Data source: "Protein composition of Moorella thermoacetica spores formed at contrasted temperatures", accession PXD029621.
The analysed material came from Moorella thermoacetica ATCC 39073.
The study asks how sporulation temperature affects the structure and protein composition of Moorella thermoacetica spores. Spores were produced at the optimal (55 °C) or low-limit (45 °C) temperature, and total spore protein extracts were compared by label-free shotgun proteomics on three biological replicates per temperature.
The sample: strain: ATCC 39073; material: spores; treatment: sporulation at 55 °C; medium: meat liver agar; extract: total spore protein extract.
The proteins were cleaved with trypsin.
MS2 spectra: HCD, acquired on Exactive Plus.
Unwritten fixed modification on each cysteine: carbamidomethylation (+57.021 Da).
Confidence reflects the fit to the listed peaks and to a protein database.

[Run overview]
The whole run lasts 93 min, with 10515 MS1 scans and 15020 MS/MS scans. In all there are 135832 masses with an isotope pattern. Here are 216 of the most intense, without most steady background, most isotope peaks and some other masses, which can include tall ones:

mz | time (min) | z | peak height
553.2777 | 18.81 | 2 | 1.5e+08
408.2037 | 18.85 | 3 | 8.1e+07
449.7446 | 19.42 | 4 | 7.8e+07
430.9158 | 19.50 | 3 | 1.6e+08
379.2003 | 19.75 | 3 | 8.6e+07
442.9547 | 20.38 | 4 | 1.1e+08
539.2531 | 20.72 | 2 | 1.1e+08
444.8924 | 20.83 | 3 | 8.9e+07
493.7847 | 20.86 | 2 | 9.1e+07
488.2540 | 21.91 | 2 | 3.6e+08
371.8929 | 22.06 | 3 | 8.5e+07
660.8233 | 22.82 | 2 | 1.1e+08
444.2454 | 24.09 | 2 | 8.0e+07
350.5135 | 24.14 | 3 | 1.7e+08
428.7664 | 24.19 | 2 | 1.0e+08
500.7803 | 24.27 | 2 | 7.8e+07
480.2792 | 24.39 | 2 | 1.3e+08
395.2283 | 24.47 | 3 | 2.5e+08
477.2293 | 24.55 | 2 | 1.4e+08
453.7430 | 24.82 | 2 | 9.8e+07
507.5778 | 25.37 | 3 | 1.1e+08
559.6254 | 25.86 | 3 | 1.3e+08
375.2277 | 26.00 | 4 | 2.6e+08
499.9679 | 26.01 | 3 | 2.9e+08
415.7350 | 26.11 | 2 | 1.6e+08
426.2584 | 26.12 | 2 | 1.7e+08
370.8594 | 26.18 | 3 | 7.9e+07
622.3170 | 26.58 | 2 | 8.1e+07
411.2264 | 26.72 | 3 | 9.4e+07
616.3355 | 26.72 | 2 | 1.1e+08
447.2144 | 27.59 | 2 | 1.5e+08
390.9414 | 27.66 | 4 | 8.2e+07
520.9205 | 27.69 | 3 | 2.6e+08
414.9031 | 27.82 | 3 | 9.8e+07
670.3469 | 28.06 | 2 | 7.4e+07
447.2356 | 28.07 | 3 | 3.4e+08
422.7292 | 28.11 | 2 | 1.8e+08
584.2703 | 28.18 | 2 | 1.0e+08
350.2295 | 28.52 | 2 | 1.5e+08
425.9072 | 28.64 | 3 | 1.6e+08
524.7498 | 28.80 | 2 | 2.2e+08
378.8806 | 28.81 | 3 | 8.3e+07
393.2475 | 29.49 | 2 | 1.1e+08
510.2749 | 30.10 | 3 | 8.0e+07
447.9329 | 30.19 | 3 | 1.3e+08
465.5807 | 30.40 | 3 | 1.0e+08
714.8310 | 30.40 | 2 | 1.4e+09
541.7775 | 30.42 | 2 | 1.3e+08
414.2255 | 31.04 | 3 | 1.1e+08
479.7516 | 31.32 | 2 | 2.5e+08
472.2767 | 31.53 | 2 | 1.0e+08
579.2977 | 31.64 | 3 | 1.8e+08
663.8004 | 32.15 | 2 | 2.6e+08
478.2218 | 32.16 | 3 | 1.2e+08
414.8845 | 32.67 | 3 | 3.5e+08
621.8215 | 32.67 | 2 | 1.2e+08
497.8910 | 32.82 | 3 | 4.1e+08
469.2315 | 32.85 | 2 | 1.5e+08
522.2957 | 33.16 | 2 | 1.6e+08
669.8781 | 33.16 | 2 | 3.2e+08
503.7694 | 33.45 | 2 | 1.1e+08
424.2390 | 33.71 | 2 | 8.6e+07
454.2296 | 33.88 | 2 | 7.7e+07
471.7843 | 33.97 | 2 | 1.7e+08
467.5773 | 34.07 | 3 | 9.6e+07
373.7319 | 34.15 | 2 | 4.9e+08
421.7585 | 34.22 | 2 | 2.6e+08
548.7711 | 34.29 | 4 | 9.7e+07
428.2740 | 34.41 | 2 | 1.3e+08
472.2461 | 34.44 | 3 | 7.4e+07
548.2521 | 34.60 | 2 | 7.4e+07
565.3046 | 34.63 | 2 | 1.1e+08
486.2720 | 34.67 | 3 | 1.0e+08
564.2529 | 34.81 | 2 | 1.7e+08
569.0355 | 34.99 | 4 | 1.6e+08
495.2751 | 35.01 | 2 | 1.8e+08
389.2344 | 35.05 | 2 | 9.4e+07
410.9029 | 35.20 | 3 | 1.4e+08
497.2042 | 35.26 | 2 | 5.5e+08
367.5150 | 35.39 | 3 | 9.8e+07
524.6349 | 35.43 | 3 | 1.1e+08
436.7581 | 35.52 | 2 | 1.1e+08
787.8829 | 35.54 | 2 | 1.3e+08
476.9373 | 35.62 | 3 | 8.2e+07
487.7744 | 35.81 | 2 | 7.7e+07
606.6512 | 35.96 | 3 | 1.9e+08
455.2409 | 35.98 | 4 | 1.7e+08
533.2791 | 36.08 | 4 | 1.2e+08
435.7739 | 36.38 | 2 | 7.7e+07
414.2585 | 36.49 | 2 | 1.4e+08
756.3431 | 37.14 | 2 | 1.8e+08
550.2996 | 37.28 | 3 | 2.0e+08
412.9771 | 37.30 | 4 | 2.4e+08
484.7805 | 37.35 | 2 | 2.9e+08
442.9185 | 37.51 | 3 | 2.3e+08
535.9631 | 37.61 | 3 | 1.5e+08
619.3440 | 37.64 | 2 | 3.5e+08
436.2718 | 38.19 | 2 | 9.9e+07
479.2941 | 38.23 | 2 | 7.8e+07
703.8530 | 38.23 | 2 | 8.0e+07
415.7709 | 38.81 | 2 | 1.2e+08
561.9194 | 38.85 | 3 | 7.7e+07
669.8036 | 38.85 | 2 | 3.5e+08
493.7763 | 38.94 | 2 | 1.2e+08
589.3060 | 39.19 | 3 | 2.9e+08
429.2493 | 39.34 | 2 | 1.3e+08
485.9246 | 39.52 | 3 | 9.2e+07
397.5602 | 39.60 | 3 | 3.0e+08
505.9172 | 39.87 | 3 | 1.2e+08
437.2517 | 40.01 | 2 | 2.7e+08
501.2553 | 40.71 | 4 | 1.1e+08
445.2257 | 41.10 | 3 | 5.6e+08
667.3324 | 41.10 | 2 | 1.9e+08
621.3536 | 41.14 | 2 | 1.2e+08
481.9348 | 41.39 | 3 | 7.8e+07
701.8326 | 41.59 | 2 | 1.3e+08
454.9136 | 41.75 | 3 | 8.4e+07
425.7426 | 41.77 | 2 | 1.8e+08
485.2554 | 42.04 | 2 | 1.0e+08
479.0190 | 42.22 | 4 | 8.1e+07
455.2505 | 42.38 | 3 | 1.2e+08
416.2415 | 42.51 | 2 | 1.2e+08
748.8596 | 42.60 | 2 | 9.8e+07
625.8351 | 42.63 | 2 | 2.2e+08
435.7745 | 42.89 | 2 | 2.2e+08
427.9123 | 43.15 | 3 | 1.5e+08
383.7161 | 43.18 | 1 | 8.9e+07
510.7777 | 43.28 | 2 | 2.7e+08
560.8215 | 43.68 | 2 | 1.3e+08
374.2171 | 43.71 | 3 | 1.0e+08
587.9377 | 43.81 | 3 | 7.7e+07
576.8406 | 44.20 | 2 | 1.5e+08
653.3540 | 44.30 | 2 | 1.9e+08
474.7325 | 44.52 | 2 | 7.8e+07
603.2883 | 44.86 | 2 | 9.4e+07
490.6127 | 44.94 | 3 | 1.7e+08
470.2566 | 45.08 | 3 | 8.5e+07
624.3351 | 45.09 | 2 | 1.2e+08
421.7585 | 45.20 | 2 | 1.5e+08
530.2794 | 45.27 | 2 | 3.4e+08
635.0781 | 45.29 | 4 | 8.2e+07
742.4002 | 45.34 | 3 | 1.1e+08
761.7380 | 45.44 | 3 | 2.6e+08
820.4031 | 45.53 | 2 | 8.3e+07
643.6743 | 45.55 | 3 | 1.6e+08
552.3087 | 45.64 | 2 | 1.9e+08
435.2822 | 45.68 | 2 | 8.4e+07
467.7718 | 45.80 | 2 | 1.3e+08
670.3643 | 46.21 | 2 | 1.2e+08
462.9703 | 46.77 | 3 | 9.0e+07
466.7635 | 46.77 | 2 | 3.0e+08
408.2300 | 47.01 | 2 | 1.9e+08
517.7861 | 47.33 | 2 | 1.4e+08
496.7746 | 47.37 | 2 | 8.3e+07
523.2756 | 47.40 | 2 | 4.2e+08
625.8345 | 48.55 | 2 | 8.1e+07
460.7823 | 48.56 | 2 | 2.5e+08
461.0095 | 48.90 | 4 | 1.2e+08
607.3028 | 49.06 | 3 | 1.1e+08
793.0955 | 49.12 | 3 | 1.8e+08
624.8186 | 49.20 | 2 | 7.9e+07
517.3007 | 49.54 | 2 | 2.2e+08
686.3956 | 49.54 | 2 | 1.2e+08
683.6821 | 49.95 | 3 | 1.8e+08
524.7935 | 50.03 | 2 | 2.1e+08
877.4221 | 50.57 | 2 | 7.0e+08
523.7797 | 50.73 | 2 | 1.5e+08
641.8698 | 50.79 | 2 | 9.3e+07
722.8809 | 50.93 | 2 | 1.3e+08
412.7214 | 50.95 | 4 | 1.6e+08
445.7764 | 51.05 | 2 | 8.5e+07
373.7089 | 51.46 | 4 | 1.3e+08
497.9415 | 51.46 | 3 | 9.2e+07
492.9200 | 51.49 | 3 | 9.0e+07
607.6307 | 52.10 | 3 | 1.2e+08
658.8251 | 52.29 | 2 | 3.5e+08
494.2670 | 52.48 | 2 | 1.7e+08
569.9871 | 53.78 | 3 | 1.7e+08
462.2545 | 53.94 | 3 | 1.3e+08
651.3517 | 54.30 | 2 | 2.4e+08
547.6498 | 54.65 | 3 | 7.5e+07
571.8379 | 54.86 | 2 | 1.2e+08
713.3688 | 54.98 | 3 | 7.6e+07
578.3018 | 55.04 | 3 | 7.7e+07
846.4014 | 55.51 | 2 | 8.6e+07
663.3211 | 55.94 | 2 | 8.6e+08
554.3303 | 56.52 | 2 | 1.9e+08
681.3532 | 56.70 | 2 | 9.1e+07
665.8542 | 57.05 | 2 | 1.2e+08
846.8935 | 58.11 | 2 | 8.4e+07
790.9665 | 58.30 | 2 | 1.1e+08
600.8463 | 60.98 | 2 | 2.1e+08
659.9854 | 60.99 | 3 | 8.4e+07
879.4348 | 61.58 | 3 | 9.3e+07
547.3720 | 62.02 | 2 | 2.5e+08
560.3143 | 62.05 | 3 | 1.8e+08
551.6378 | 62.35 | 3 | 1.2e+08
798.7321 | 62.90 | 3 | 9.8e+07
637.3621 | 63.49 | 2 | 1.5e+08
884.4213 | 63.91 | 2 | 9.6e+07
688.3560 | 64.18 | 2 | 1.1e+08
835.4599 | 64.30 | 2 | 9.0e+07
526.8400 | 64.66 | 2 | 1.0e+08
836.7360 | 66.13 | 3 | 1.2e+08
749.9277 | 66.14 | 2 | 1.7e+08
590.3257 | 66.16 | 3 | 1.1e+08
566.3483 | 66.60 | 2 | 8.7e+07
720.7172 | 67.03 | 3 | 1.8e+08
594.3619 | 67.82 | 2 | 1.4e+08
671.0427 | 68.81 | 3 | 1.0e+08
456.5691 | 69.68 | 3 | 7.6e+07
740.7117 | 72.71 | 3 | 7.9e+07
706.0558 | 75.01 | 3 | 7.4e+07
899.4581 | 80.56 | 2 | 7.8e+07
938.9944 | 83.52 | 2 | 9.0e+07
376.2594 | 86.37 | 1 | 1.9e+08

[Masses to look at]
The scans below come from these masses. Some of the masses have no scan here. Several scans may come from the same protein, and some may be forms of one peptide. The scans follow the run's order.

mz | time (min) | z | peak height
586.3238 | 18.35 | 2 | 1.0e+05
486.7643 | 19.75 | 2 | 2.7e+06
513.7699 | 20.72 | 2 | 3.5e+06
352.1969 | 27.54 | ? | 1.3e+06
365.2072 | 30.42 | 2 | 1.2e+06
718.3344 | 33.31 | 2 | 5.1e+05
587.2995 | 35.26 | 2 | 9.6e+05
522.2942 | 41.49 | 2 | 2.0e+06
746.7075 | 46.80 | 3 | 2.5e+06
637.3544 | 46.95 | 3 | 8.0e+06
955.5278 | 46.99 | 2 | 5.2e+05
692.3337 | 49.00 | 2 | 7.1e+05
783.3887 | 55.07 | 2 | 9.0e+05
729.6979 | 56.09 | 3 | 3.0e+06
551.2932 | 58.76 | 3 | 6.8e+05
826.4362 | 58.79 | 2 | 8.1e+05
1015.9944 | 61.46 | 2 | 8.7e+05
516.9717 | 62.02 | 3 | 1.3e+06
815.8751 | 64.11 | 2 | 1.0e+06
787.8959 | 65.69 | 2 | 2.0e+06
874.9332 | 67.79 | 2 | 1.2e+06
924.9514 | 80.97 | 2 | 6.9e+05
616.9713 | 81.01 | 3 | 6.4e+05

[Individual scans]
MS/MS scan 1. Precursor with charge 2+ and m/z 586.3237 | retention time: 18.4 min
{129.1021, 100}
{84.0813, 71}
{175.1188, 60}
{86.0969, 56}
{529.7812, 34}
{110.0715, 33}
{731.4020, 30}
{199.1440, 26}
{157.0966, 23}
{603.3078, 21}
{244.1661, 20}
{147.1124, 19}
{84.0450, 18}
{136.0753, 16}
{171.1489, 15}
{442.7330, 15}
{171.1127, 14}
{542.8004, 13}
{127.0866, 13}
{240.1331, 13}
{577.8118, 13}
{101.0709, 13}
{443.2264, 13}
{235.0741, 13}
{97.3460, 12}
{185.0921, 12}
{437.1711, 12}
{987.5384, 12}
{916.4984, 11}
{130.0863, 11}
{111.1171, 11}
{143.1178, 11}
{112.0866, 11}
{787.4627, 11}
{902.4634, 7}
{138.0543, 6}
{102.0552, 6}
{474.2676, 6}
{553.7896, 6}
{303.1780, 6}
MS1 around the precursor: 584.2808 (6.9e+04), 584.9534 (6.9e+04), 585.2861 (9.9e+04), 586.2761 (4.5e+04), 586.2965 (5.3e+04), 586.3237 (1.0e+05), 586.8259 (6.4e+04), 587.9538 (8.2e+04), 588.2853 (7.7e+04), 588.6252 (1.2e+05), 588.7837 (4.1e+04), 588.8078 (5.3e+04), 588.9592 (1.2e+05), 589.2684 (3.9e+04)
Peptide call: IREAVEEVAR (70%)
Peak identities: 84.0450 immonium E-18 | 86.0969 immonium L/I | 102.0552 immonium E | 112.0866 immonium R-17 | 175.1188 y1 | 442.7330 y8-18^2+ | 474.2676 y4 | 529.7812 y9^2+ | 577.8118 prec-17^2+ | 603.3078 y5 | 902.4634 y8

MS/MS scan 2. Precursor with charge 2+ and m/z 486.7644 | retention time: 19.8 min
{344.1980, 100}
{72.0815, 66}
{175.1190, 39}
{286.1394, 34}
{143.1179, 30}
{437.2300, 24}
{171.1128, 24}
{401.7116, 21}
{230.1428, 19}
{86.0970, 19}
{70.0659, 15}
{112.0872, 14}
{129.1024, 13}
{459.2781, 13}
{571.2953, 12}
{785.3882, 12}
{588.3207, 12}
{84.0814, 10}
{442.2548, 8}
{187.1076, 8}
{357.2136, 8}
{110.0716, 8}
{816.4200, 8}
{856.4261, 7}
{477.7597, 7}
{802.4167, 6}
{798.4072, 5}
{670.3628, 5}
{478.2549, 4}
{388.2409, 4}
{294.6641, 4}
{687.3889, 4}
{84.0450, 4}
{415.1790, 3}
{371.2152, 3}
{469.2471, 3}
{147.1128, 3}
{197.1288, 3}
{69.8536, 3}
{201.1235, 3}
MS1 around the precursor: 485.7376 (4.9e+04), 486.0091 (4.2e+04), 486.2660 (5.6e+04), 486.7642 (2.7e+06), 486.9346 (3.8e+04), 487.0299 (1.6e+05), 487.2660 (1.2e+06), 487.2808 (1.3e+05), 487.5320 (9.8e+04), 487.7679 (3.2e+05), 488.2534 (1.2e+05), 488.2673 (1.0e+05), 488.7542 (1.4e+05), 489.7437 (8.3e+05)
Peptide call: DAVRQDLR (45%)
Peak identities: 72.0815 immonium V | 84.0450 immonium Q-17 | 86.0970 immonium L/I | 112.0872 immonium R-17 | 143.1179 internal AV-28 | 171.1128 internal AV | 175.1190 y1 | 286.1394 b3 | 344.1980 y5^2+ | 477.7597 prec-18^2+ | 478.2549 prec-17^2+ | 670.3628 y5-17 | 687.3889 y5 | 798.4072 b7

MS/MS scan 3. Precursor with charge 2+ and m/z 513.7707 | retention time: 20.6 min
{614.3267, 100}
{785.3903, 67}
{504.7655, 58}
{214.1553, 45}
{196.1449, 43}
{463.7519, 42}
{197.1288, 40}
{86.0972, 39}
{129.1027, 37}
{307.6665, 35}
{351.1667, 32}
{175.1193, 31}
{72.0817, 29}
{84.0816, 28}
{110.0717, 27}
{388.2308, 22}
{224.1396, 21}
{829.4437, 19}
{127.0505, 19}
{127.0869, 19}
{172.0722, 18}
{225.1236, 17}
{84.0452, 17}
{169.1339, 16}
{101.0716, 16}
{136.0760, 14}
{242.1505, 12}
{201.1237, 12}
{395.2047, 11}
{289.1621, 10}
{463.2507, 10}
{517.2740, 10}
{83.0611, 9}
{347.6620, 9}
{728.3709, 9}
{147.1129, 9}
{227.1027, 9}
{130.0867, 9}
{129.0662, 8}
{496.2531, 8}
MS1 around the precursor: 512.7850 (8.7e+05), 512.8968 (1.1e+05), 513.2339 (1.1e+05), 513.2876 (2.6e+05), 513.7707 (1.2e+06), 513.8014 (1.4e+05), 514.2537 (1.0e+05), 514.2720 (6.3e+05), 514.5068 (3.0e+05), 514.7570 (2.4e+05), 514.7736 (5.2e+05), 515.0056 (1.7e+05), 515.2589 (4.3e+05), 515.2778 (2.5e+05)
Peptide call: QLGNPEVNR (99%)
Peak identities: 72.0817 immonium V | 84.0452 immonium E-18 | 86.0972 immonium L/I | 101.0716 a1 | 172.0722 internal GN | 175.1193 y1 | 214.1553 a2 | 224.1396 b2-18 | 225.1236 b2-17 | 227.1027 internal PE | 242.1505 b2 | 289.1621 y2 | 307.6665 y5^2+ | 388.2308 y3 | 395.2047 b4-18 | 504.7655 prec-18^2+ | 517.2740 y4 | 614.3267 y5 | 728.3709 y6 | 785.3903 y7

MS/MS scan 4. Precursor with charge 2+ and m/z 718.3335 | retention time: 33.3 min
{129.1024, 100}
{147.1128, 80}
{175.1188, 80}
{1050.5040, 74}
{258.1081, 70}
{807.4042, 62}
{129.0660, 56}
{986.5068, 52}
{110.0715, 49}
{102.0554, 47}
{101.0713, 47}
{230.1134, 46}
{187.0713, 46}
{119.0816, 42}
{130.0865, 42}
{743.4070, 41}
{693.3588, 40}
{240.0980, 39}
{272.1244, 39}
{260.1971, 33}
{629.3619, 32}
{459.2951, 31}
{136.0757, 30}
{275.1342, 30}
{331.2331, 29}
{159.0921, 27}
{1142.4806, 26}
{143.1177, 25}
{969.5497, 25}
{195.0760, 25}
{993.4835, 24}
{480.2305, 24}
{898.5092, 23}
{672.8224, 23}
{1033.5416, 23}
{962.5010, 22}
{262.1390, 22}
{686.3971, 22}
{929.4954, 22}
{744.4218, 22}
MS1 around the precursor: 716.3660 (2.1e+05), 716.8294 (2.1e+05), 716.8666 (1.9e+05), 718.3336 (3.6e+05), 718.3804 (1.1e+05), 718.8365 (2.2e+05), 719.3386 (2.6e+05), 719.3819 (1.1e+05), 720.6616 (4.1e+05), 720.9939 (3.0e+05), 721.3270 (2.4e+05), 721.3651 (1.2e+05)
Peptide call: AGEQGWNSM(+15.99)GAALK (99%)
Peak identities: 101.0713 a2 | 102.0554 immonium E | 129.0660 b2 | 129.1024 y1-18 | 130.0865 y1-17 | 147.1128 y1 | 159.0921 immonium W | 187.0713 internal GE | 230.1134 a3 | 240.0980 b3-18 | 258.1081 b3 | 260.1971 y2 | 331.2331 y3 | 459.2951 y5 | 629.3619 y7-64 | 693.3588 y7 | 743.4070 y8-64 | 807.4042 y8 | 986.5068 y10-64 | 993.4835 y9 | 1050.5040 y10

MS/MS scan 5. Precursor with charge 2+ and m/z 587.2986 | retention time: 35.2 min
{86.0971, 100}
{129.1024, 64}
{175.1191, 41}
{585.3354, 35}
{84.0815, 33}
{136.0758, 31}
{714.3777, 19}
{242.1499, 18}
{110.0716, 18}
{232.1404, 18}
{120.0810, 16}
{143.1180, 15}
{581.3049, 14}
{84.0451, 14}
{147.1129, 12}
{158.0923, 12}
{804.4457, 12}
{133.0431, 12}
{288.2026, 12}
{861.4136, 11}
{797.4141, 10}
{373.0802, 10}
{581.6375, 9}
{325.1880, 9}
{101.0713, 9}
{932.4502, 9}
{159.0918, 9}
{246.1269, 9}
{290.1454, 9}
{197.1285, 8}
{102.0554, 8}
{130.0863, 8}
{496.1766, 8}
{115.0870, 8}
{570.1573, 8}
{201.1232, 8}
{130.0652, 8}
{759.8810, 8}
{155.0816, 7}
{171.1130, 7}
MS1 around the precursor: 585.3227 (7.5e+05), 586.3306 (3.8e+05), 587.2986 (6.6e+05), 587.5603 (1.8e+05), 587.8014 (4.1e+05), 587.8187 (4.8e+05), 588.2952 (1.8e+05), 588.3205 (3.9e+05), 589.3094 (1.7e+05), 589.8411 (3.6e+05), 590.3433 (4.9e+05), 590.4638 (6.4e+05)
Peptide call: AGLAM(+15.99)EPAELR (99%)
Peak identities: 84.0451 immonium E-18 | 86.0971 immonium L/I | 101.0713 a2 | 102.0554 immonium E | 158.0923 y1-17 | 175.1191 y1 | 242.1499 b3 | 288.2026 y2 | 585.3354 y5 | 714.3777 y6 | 797.4141 y7-64 | 861.4136 y7 | 932.4502 y8

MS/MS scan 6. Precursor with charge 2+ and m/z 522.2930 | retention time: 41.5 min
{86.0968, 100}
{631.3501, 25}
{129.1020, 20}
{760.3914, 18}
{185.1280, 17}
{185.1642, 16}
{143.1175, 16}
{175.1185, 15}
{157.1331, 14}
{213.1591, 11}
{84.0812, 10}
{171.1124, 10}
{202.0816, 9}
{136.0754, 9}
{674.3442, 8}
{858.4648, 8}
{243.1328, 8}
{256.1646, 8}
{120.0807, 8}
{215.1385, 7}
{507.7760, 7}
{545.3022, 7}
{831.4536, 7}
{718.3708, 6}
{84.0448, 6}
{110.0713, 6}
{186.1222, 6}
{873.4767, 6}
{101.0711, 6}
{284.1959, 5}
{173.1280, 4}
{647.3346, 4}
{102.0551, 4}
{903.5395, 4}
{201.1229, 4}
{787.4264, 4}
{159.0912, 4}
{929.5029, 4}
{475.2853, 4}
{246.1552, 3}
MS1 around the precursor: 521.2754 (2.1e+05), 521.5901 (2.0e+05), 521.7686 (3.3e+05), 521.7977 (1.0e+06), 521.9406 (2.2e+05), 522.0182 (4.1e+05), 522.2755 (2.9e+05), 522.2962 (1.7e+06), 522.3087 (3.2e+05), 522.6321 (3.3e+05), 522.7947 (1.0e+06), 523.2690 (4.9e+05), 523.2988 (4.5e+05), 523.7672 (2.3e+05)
Peptide call: GLLEGSLQAR (90%)
Peak identities: 84.0448 immonium E-18 | 86.0968 immonium L/I | 101.0711 immonium Q | 102.0551 immonium E | 143.1175 a2 | 171.1124 b2 | 173.1280 internal SL-28 | 175.1185 y1 | 201.1229 internal SL | 215.1385 internal LE-28 | 243.1328 internal LE | 246.1552 y2 | 284.1959 b3 | 631.3501 y6 | 760.3914 y7 | 873.4767 y8

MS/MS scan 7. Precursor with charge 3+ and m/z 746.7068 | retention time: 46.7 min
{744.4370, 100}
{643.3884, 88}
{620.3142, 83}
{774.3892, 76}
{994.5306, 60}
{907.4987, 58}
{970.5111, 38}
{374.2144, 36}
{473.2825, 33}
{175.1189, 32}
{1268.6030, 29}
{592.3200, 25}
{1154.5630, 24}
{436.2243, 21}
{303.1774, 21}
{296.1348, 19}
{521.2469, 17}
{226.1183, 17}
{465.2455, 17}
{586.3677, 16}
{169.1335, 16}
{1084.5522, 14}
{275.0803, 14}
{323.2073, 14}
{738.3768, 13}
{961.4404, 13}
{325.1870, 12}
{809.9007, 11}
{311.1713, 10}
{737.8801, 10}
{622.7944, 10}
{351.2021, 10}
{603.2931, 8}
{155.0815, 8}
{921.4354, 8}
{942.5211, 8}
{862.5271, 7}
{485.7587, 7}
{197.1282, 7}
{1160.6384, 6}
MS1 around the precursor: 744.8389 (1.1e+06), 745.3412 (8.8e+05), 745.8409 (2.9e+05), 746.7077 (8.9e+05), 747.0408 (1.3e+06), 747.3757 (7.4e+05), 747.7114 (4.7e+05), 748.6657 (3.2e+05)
Peptide call: GTHPQVPGPVNCSYTGLVAGAR (99%)
Peak identities: 155.0815 internal PG | 169.1335 internal VP-28 | 175.1189 y1 | 197.1282 internal VP | 226.1183 internal PQ | 275.0803 internal NC | 296.1348 b3 | 303.1774 y3 | 311.1713 internal PVN | 325.1870 internal PQV | 351.2021 internal VPGP | 374.2144 y4 | 436.2243 b9^2+ | 465.2455 internal PGPVN | 473.2825 y5 | 485.7587 b10^2+ | 521.2469 b5 | 586.3677 y6 | 592.3200 a6 | 603.2931 b6-17 | 620.3142 b6 | 622.7944 b12^2+ | 643.3884 y7 | 744.4370 y8 | 774.3892 b8 | 809.9007 y16^2+ | 907.4987 y9 | 942.5211 a10 | 970.5111 b10 | 994.5306 y10 | 1084.5522 b11 | 1154.5630 y11 | 1268.6030 y12

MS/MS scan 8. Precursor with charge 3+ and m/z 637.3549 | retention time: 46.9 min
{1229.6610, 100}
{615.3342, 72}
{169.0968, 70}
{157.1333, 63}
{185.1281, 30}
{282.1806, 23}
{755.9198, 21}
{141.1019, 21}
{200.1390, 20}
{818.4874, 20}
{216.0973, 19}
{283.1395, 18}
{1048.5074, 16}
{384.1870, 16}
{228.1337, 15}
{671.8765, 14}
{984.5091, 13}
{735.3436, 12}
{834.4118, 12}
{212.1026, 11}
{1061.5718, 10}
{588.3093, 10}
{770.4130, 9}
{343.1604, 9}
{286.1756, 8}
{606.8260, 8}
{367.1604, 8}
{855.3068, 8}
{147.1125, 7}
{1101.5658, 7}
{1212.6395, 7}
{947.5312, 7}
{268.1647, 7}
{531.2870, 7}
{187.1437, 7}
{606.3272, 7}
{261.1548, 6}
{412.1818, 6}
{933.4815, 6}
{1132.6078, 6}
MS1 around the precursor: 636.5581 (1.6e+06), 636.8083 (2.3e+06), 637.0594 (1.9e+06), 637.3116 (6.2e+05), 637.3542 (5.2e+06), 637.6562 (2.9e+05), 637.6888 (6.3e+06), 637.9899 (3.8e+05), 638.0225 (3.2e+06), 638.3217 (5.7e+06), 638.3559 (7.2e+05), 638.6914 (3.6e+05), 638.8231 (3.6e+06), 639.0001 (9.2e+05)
Peptide call: AITNPAIPANEGTFRPLK (99%)
Peak identities: 141.1019 internal PA-28 | 147.1125 y1 | 157.1333 a2 | 169.0968 internal PA | 185.1281 b2 | 212.1026 internal NP | 216.0973 internal TN | 268.1647 b3-18 | 282.1806 internal PAI | 283.1395 internal NPA | 286.1756 b3 | 384.1870 internal TNPA | 412.1818 internal PANE | 531.2870 y9^2+ | 606.3272 y11-18^2+ | 606.8260 y11-17^2+ | 615.3342 y11^2+ | 671.8765 y12^2+ | 755.9198 y14^2+ | 818.4874 y7 | 947.5312 y8 | 1061.5718 y9 | 1132.6078 y10 | 1212.6395 y11-17 | 1229.6610 y11

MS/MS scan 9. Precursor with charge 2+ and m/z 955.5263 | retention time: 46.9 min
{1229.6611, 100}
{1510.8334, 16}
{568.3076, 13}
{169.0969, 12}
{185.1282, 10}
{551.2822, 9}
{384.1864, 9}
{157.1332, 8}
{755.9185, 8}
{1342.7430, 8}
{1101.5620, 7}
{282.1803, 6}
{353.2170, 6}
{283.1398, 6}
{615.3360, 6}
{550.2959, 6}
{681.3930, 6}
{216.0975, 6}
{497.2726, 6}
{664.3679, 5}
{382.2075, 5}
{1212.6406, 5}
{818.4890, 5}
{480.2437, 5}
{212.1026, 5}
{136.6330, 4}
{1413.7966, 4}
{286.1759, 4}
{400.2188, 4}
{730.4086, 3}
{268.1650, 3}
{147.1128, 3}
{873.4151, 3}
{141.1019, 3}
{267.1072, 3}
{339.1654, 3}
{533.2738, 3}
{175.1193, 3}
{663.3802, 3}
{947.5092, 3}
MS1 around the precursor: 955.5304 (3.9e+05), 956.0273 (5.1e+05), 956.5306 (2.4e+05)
The same neutral mass as scan 8, in a different charge state and at about the same time. Recurring here: scan 8's b2, b3, y1, y7, y11, y11^2+ and y14^2+.
Peptide call: AITNPAIPANEGTFRPLK (90%)
Peak identities: 141.1019 internal PA-28 | 147.1128 y1 | 157.1332 a2 | 169.0969 internal PA | 185.1282 b2 | 212.1026 internal NP | 216.0975 internal TN | 268.1650 b3-18 | 282.1803 internal PAI | 283.1398 internal NPA | 286.1759 b3 | 353.2170 internal AIPA | 382.2075 b4-18 | 384.1864 internal TNPA | 400.2188 b4 | 480.2437 b5-17 | 497.2726 b5 | 550.2959 b6-18 | 551.2822 b6-17 | 568.3076 b6 | 615.3360 y11^2+ | 663.3802 b7-18 | 664.3679 b7-17 | 681.3930 b7 | 755.9185 y14^2+ | 818.4890 y7 | 1212.6406 y11-17 | 1229.6611 y11 | 1342.7430 y12 | 1413.7966 y13 | 1510.8334 y14

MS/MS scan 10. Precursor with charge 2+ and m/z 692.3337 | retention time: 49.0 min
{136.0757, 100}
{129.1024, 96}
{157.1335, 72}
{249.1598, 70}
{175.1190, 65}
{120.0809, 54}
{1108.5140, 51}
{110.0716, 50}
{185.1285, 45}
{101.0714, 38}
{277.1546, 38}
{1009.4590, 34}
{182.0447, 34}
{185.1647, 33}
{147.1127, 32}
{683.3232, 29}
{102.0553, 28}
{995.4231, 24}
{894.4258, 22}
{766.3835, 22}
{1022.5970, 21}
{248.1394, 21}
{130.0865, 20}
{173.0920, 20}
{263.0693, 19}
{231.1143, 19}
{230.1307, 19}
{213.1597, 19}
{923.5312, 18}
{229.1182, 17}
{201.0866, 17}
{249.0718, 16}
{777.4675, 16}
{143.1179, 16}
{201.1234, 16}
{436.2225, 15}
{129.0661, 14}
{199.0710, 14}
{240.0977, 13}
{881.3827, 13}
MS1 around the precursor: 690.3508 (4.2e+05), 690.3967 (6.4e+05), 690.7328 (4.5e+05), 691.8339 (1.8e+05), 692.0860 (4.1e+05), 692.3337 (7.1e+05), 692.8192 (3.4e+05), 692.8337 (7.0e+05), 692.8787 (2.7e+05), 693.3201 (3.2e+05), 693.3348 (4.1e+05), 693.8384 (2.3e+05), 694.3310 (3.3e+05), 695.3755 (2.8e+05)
Peptide call: QFVDYLRGEQE (30%)
Peak identities: 101.0714 a1 | 102.0553 immonium E | 120.0809 immonium F | 136.0757 immonium Y | 248.1394 a2 | 683.3232 prec-18^2+ | 766.3835 b6 | 894.4258 y7 | 1009.4590 y8 | 1108.5140 y9

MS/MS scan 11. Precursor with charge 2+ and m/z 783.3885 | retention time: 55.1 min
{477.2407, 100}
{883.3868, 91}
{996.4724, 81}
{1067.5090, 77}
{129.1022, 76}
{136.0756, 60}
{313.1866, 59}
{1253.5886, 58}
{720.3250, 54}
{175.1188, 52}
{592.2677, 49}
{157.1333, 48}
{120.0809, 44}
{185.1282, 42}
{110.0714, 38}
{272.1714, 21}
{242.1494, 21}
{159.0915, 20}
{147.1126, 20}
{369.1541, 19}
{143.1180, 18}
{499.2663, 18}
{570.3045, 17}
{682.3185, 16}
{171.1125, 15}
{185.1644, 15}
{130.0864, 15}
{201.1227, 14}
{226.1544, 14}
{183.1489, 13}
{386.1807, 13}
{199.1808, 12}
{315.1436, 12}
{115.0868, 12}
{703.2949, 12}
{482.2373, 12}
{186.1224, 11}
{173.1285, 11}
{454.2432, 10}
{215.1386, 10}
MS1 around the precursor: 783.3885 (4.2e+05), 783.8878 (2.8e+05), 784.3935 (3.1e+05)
Peptide call: ALQWALYQN(+0.98)GTSGR (99%)
Peak identities: 136.0756 immonium Y | 157.1333 a2 | 159.0915 immonium W | 175.1188 y1 | 185.1282 b2 | 242.1494 internal LQ | 313.1866 b3 | 315.1436 internal QW | 386.1807 internal QWA | 477.2407 y5 | 482.2373 b4-17 | 499.2663 b4 | 570.3045 b5 | 592.2677 y6 | 682.3185 y12-18^2+ | 703.2949 y7-17 | 720.3250 y7 | 883.3868 y8 | 996.4724 y9 | 1067.5090 y10 | 1253.5886 y11

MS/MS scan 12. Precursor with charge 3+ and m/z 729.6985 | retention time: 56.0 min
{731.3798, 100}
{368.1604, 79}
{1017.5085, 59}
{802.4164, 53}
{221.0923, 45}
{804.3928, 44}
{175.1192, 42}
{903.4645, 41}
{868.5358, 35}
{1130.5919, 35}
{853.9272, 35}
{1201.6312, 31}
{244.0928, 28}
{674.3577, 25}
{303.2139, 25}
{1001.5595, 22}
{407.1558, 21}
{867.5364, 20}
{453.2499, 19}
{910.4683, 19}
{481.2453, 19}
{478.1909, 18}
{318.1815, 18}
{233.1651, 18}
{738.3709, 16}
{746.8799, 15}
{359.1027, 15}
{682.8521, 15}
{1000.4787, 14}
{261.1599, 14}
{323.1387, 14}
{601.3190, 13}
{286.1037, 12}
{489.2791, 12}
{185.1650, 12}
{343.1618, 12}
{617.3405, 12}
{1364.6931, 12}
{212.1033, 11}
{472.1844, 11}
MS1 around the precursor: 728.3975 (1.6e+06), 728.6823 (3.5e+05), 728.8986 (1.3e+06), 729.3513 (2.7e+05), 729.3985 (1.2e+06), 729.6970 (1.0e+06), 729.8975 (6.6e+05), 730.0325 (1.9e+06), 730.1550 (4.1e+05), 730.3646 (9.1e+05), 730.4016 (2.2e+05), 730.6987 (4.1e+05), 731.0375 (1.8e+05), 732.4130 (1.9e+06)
Peptide call: YGFLVDQYALNTAGGGAGEKR (99%)
Peak identities: 175.1192 y1 | 221.0923 b2 | 233.1651 internal FL-28 | 244.0928 internal DQ | 261.1599 internal FL | 303.2139 y2 | 318.1815 internal GFL | 343.1618 internal VDQ | 368.1604 b3 | 407.1558 internal DQY | 453.2499 a4 | 478.1909 internal DQYA | 481.2453 b4 | 489.2791 y4 | 601.3190 y13^2+ | 617.3405 y6 | 674.3577 y7 | 682.8521 y14^2+ | 731.3798 y8 | 738.3709 y15-17^2+ | 746.8799 y15^2+ | 802.4164 y9 | 804.3928 y16^2+ | 853.9272 y17^2+ | 903.4645 y10 | 910.4683 y18^2+ | 1000.4787 y11-17 | 1017.5085 y11 | 1130.5919 y12 | 1201.6312 y13 | 1364.6931 y14

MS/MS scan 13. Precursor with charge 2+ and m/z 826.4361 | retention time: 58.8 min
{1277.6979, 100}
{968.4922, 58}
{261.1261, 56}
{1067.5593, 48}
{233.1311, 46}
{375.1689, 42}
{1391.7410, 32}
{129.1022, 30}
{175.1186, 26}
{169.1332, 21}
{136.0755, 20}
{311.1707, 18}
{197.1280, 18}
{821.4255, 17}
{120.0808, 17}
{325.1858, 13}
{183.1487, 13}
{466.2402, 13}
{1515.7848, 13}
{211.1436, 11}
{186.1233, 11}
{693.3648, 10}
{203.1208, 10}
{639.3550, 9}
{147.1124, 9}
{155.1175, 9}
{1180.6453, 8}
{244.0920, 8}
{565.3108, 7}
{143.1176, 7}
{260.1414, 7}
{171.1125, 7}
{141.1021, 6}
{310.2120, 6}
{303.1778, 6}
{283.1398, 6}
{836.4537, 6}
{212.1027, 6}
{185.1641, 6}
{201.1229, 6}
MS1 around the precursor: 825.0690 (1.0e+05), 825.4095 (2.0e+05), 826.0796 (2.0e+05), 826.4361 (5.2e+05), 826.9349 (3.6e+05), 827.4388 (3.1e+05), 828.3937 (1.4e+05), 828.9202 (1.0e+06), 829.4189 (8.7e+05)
Peptide call: M(+15.99)INPIVFQQVYQR (99%)
Peak identities: 120.0808 immonium F | 136.0755 immonium Y | 175.1186 y1 | 183.1487 internal PI-28 | 197.1280 b2-64 | 211.1436 internal PI | 212.1027 internal NP | 233.1311 a2 | 261.1261 b2 | 303.1778 y2 | 310.2120 internal PIV | 311.1707 b3-64 | 325.1858 internal INP | 375.1689 b3 | 466.2402 y3 | 565.3108 y4 | 639.3550 y10^2+ | 693.3648 y5 | 821.4255 y6 | 968.4922 y7 | 1067.5593 y8 | 1180.6453 y9 | 1277.6979 y10 | 1391.7410 y11

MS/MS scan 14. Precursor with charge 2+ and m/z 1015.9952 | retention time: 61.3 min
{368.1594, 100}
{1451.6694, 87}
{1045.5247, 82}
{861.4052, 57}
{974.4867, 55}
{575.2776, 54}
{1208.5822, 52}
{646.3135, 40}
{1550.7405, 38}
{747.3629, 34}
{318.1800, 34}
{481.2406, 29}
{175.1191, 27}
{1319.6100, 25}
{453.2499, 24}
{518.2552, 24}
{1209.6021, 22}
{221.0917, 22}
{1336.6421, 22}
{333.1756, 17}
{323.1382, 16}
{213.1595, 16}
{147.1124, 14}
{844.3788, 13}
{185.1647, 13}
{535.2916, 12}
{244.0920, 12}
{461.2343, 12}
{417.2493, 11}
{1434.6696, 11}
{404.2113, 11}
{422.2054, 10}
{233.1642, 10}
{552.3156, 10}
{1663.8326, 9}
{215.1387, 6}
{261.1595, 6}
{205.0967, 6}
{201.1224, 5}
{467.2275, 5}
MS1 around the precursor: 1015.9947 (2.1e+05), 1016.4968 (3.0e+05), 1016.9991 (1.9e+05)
Compared with scan 12, the neutral mass is about 156.10 Da lighter. The peaks in common include scan 12's b2, b3 and b4. Shifted by that mass: that scan's y2 to 147.1124 (y1 here), y4 to 333.1756 (y3 here), y6 to 461.2343 (y5 here), y7 to 518.2552 (y6 here), y8 to 575.2776 (y7 here).
Peptide call: YGFLVDQYALNTAGGGAGEK (99%)
Peak identities: 147.1124 y1 | 185.1647 internal LV-28 | 205.0967 internal GF | 213.1595 internal LV | 221.0917 b2 | 233.1642 internal FL-28 | 244.0920 internal DQ | 261.1595 internal FL | 318.1800 internal GFL | 333.1756 y3 | 368.1594 b3 | 404.2113 y4 | 417.2493 internal GFLV | 453.2499 a4 | 461.2343 y5 | 481.2406 b4 | 518.2552 y6 | 575.2776 y7 | 646.3135 y8 | 747.3629 y9 | 844.3788 y10-17 | 861.4052 y10 | 974.4867 y11 | 1045.5247 y12 | 1208.5822 y13 | 1319.6100 y14-17 | 1336.6421 y14 | 1451.6694 y15 | 1550.7405 y16 | 1663.8326 y17

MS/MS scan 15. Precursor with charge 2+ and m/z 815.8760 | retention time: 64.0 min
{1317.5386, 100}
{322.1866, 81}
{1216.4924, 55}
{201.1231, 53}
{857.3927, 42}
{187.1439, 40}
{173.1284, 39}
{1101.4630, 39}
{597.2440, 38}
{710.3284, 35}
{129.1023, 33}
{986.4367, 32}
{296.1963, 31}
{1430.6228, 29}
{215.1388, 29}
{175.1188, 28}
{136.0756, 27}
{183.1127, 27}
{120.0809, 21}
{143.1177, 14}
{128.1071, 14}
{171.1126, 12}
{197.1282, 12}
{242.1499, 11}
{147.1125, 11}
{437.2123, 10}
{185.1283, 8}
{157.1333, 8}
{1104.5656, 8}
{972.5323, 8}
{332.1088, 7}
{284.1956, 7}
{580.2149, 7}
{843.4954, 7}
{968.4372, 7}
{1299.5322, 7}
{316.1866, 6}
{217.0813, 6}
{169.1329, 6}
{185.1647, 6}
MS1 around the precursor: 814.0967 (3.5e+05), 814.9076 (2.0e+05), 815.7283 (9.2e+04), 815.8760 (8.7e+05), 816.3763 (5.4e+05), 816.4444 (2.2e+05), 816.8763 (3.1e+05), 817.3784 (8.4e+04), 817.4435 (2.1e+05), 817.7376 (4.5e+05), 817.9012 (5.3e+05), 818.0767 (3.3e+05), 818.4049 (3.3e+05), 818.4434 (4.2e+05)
Peptide call: VTITDDEFICDFR (99%)
Peak identities: 120.0809 immonium F | 173.1284 a2 | 175.1188 y1 | 183.1127 b2-18 | 187.1439 internal TI-28 | 197.1282 internal TI-18 | 201.1231 b2 | 215.1388 internal TI | 217.0813 internal TD | 296.1963 b3-18 | 316.1866 internal TIT | 322.1866 y2 | 332.1088 internal TDD | 437.2123 y3 | 580.2149 y4-17 | 597.2440 y4 | 710.3284 y5 | 857.3927 y6 | 986.4367 y7 | 1101.4630 y8 | 1216.4924 y9 | 1299.5322 y10-18 | 1317.5386 y10 | 1430.6228 y11

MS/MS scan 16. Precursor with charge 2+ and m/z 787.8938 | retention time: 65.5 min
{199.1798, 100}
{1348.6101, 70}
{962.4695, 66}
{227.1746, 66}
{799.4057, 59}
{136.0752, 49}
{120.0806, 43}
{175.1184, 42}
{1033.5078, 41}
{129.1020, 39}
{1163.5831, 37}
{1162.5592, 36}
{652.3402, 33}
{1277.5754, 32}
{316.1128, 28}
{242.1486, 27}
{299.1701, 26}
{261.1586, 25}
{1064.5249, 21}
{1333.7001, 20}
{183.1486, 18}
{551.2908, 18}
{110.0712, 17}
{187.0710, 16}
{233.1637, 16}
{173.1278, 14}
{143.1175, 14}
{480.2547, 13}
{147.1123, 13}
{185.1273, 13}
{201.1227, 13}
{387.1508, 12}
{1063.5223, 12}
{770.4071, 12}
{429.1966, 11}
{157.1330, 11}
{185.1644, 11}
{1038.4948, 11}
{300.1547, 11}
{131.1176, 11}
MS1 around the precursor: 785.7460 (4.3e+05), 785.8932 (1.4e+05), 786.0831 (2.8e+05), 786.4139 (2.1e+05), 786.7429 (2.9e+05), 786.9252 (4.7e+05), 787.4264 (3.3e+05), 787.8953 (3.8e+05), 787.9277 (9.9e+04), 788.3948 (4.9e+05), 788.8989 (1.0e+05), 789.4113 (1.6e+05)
Peptide call: ILADEAYFTATFGR (99%)
Peak identities: 120.0806 immonium F | 136.0752 immonium Y | 157.1330 internal LA-28 | 175.1184 y1 | 185.1273 internal LA | 187.0710 internal AD | 199.1798 a2 | 227.1746 b2 | 300.1547 internal LAD | 316.1128 internal ADE | 387.1508 internal ADEA | 429.1966 internal LADE | 480.2547 y4 | 551.2908 y5 | 652.3402 y6 | 799.4057 y7 | 962.4695 y8 | 1033.5078 y9 | 1162.5592 y10 | 1277.5754 y11 | 1348.6101 y12

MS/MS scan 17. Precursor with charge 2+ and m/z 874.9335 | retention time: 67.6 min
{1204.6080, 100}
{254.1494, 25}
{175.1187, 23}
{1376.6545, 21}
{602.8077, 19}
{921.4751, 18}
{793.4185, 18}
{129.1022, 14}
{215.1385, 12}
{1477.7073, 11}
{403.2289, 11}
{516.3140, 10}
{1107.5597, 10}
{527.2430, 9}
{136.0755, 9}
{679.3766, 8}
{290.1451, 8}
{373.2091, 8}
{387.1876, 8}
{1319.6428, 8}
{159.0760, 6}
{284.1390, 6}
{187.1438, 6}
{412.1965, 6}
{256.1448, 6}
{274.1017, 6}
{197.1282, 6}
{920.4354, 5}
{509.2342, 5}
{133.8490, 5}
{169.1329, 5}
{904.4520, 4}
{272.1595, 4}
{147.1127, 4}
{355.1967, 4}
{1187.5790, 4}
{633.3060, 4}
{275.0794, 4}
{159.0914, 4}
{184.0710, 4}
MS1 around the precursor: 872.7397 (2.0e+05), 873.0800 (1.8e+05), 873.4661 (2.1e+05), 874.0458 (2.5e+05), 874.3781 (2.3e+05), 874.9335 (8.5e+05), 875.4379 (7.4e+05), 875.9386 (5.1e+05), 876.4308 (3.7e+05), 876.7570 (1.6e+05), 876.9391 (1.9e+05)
Peptide call: GTLTGDPWQNYLLDR (99%)
Peak identities: 136.0755 immonium Y | 159.0760 b2 | 159.0914 immonium W | 175.1187 y1 | 187.1438 internal TL-28 | 197.1282 internal TL-18 | 215.1385 internal TL | 254.1494 b3-18 | 256.1448 internal PW-28 | 272.1595 b3 | 274.1017 internal TGD | 284.1390 internal PW | 290.1451 y2 | 355.1967 b4-18 | 373.2091 b4 | 387.1876 internal LTGD | 403.2289 y3 | 412.1965 internal PWQ | 516.3140 y4 | 527.2430 b6-18 | 602.8077 y9^2+ | 679.3766 y5 | 793.4185 y6 | 904.4520 y7-17 | 921.4751 y7 | 1107.5597 y8 | 1187.5790 y9-17 | 1204.6080 y9 | 1319.6428 y10 | 1376.6545 y11 | 1477.7073 y12

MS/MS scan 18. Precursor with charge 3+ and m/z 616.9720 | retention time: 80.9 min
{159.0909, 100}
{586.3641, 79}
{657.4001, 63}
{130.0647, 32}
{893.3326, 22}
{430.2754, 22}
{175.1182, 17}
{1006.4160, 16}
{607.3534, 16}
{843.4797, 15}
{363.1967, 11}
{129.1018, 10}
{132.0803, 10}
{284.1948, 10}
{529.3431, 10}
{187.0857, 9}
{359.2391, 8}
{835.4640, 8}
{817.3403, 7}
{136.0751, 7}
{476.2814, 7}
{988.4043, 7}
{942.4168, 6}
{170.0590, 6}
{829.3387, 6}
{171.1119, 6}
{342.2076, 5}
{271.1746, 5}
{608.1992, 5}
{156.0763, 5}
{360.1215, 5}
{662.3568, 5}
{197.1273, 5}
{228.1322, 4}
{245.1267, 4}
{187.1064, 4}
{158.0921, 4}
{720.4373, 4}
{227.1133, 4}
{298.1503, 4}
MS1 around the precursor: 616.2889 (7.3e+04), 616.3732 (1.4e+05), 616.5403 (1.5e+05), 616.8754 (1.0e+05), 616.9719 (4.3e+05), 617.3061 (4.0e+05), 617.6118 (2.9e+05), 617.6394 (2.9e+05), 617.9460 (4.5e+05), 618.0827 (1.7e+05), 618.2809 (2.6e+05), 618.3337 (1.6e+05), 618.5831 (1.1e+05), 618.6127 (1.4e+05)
Peptide call: M(+15.99)PDM(+15.99)TLGDLWAGVAALR (99%)
Peak identities: 158.0921 y1-17 | 159.0909 immonium W | 171.1119 internal LG | 175.1182 y1 | 228.1322 internal AGV | 271.1746 y2-17 | 359.2391 y3 | 360.1215 b3 | 430.2754 y4 | 529.3431 y5 | 586.3641 y6 | 608.1992 b5 | 657.4001 y7 | 829.3387 b8-64 | 843.4797 y8 | 893.3326 b8 | 942.4168 b9-64 | 988.4043 b9-18 | 1006.4160 b9

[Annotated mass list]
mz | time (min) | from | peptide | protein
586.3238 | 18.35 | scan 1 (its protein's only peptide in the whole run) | IREAVEEVAR (uncertain) | Methyl-accepting chemotaxis protein McpA (A0A1J5JMX1), if the peptide is right (rests on one peptide)
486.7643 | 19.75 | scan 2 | DAVRQDLR (only a guess) | AAA+ ATPase domain-containing protein (Q2RG35), if the peptide is right
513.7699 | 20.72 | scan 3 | QLGNPEVNR | AAA+ ATPase domain-containing protein (Q2RG35)
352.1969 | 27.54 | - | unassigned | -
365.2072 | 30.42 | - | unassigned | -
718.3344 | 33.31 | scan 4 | AGEQGWNSM(+15.99)GAALK | AAA+ ATPase domain-containing protein (Q2RG35)
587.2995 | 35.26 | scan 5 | AGLAM(+15.99)EPAELR | AAA+ ATPase domain-containing protein (Q2RG35)
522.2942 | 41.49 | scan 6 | GLLEGSLQAR | AAA+ ATPase domain-containing protein (Q2RG35)
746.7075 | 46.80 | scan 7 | GTHPQVPGPVNCSYTGLVAGAR | 5-oxoprolinase (ATP-hydrolyzing) (Q2RH25)
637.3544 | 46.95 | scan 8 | AITNPAIPANEGTFRPLK | 5-oxoprolinase (ATP-hydrolyzing) (Q2RH25)
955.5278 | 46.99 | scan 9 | AITNPAIPANEGTFRPLK | 5-oxoprolinase (ATP-hydrolyzing) (Q2RH25)
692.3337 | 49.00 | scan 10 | QFVDYLRGEQE (only a guess) | AAA+ ATPase domain-containing protein (Q2RG35), if the peptide is right
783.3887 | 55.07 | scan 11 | ALQWALYQN(+0.98)GTSGR | AAA+ ATPase domain-containing protein (Q2RG35)
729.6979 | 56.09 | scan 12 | YGFLVDQYALNTAGGGAGEKR | 5-oxoprolinase (ATP-hydrolyzing) (Q2RH25)
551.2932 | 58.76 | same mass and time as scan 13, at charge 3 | M(+15.99)INPIVFQQVYQR | AAA+ ATPase domain-containing protein (Q2RG35)
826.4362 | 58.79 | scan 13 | M(+15.99)INPIVFQQVYQR | AAA+ ATPase domain-containing protein (Q2RG35)
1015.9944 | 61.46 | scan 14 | YGFLVDQYALNTAGGGAGEK | 5-oxoprolinase (ATP-hydrolyzing) (Q2RH25)
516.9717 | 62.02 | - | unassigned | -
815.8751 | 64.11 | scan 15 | VTITDDEFICDFR | 5-oxoprolinase (ATP-hydrolyzing) (Q2RH25)
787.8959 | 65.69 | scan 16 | ILADEAYFTATFGR | 5-oxoprolinase (ATP-hydrolyzing) (Q2RH25)
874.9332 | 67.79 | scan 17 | GTLTGDPWQNYLLDR | AAA+ ATPase domain-containing protein (Q2RG35)
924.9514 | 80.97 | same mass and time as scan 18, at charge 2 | M(+15.99)PDM(+15.99)TLGDLWAGVAALR | 5-oxoprolinase (ATP-hydrolyzing) (Q2RH25)
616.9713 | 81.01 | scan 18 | M(+15.99)PDM(+15.99)TLGDLWAGVAALR | 5-oxoprolinase (ATP-hydrolyzing) (Q2RH25)

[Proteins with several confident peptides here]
- Scans 3, 4, 5, 6, 11, 13 and 17: 7 peptides of AAA+ ATPase domain-containing protein (Moth_2317, Q2RG35). These scans cover residues 1-13, 38-46, 69-83, 95-108, 352-361, 434-444 and 447-460 of its 474 residues. Scans 2 and 10 may belong here too.
- Scans 7, 8, 9, 12, 14, 15, 16 and 18: 7 peptides of 5-oxoprolinase (ATP-hydrolyzing) (Moth_1966, Q2RH25). These scans cover residues 187-203, 270-304, 309-326, 435-455 and 466-479 of its 589 residues.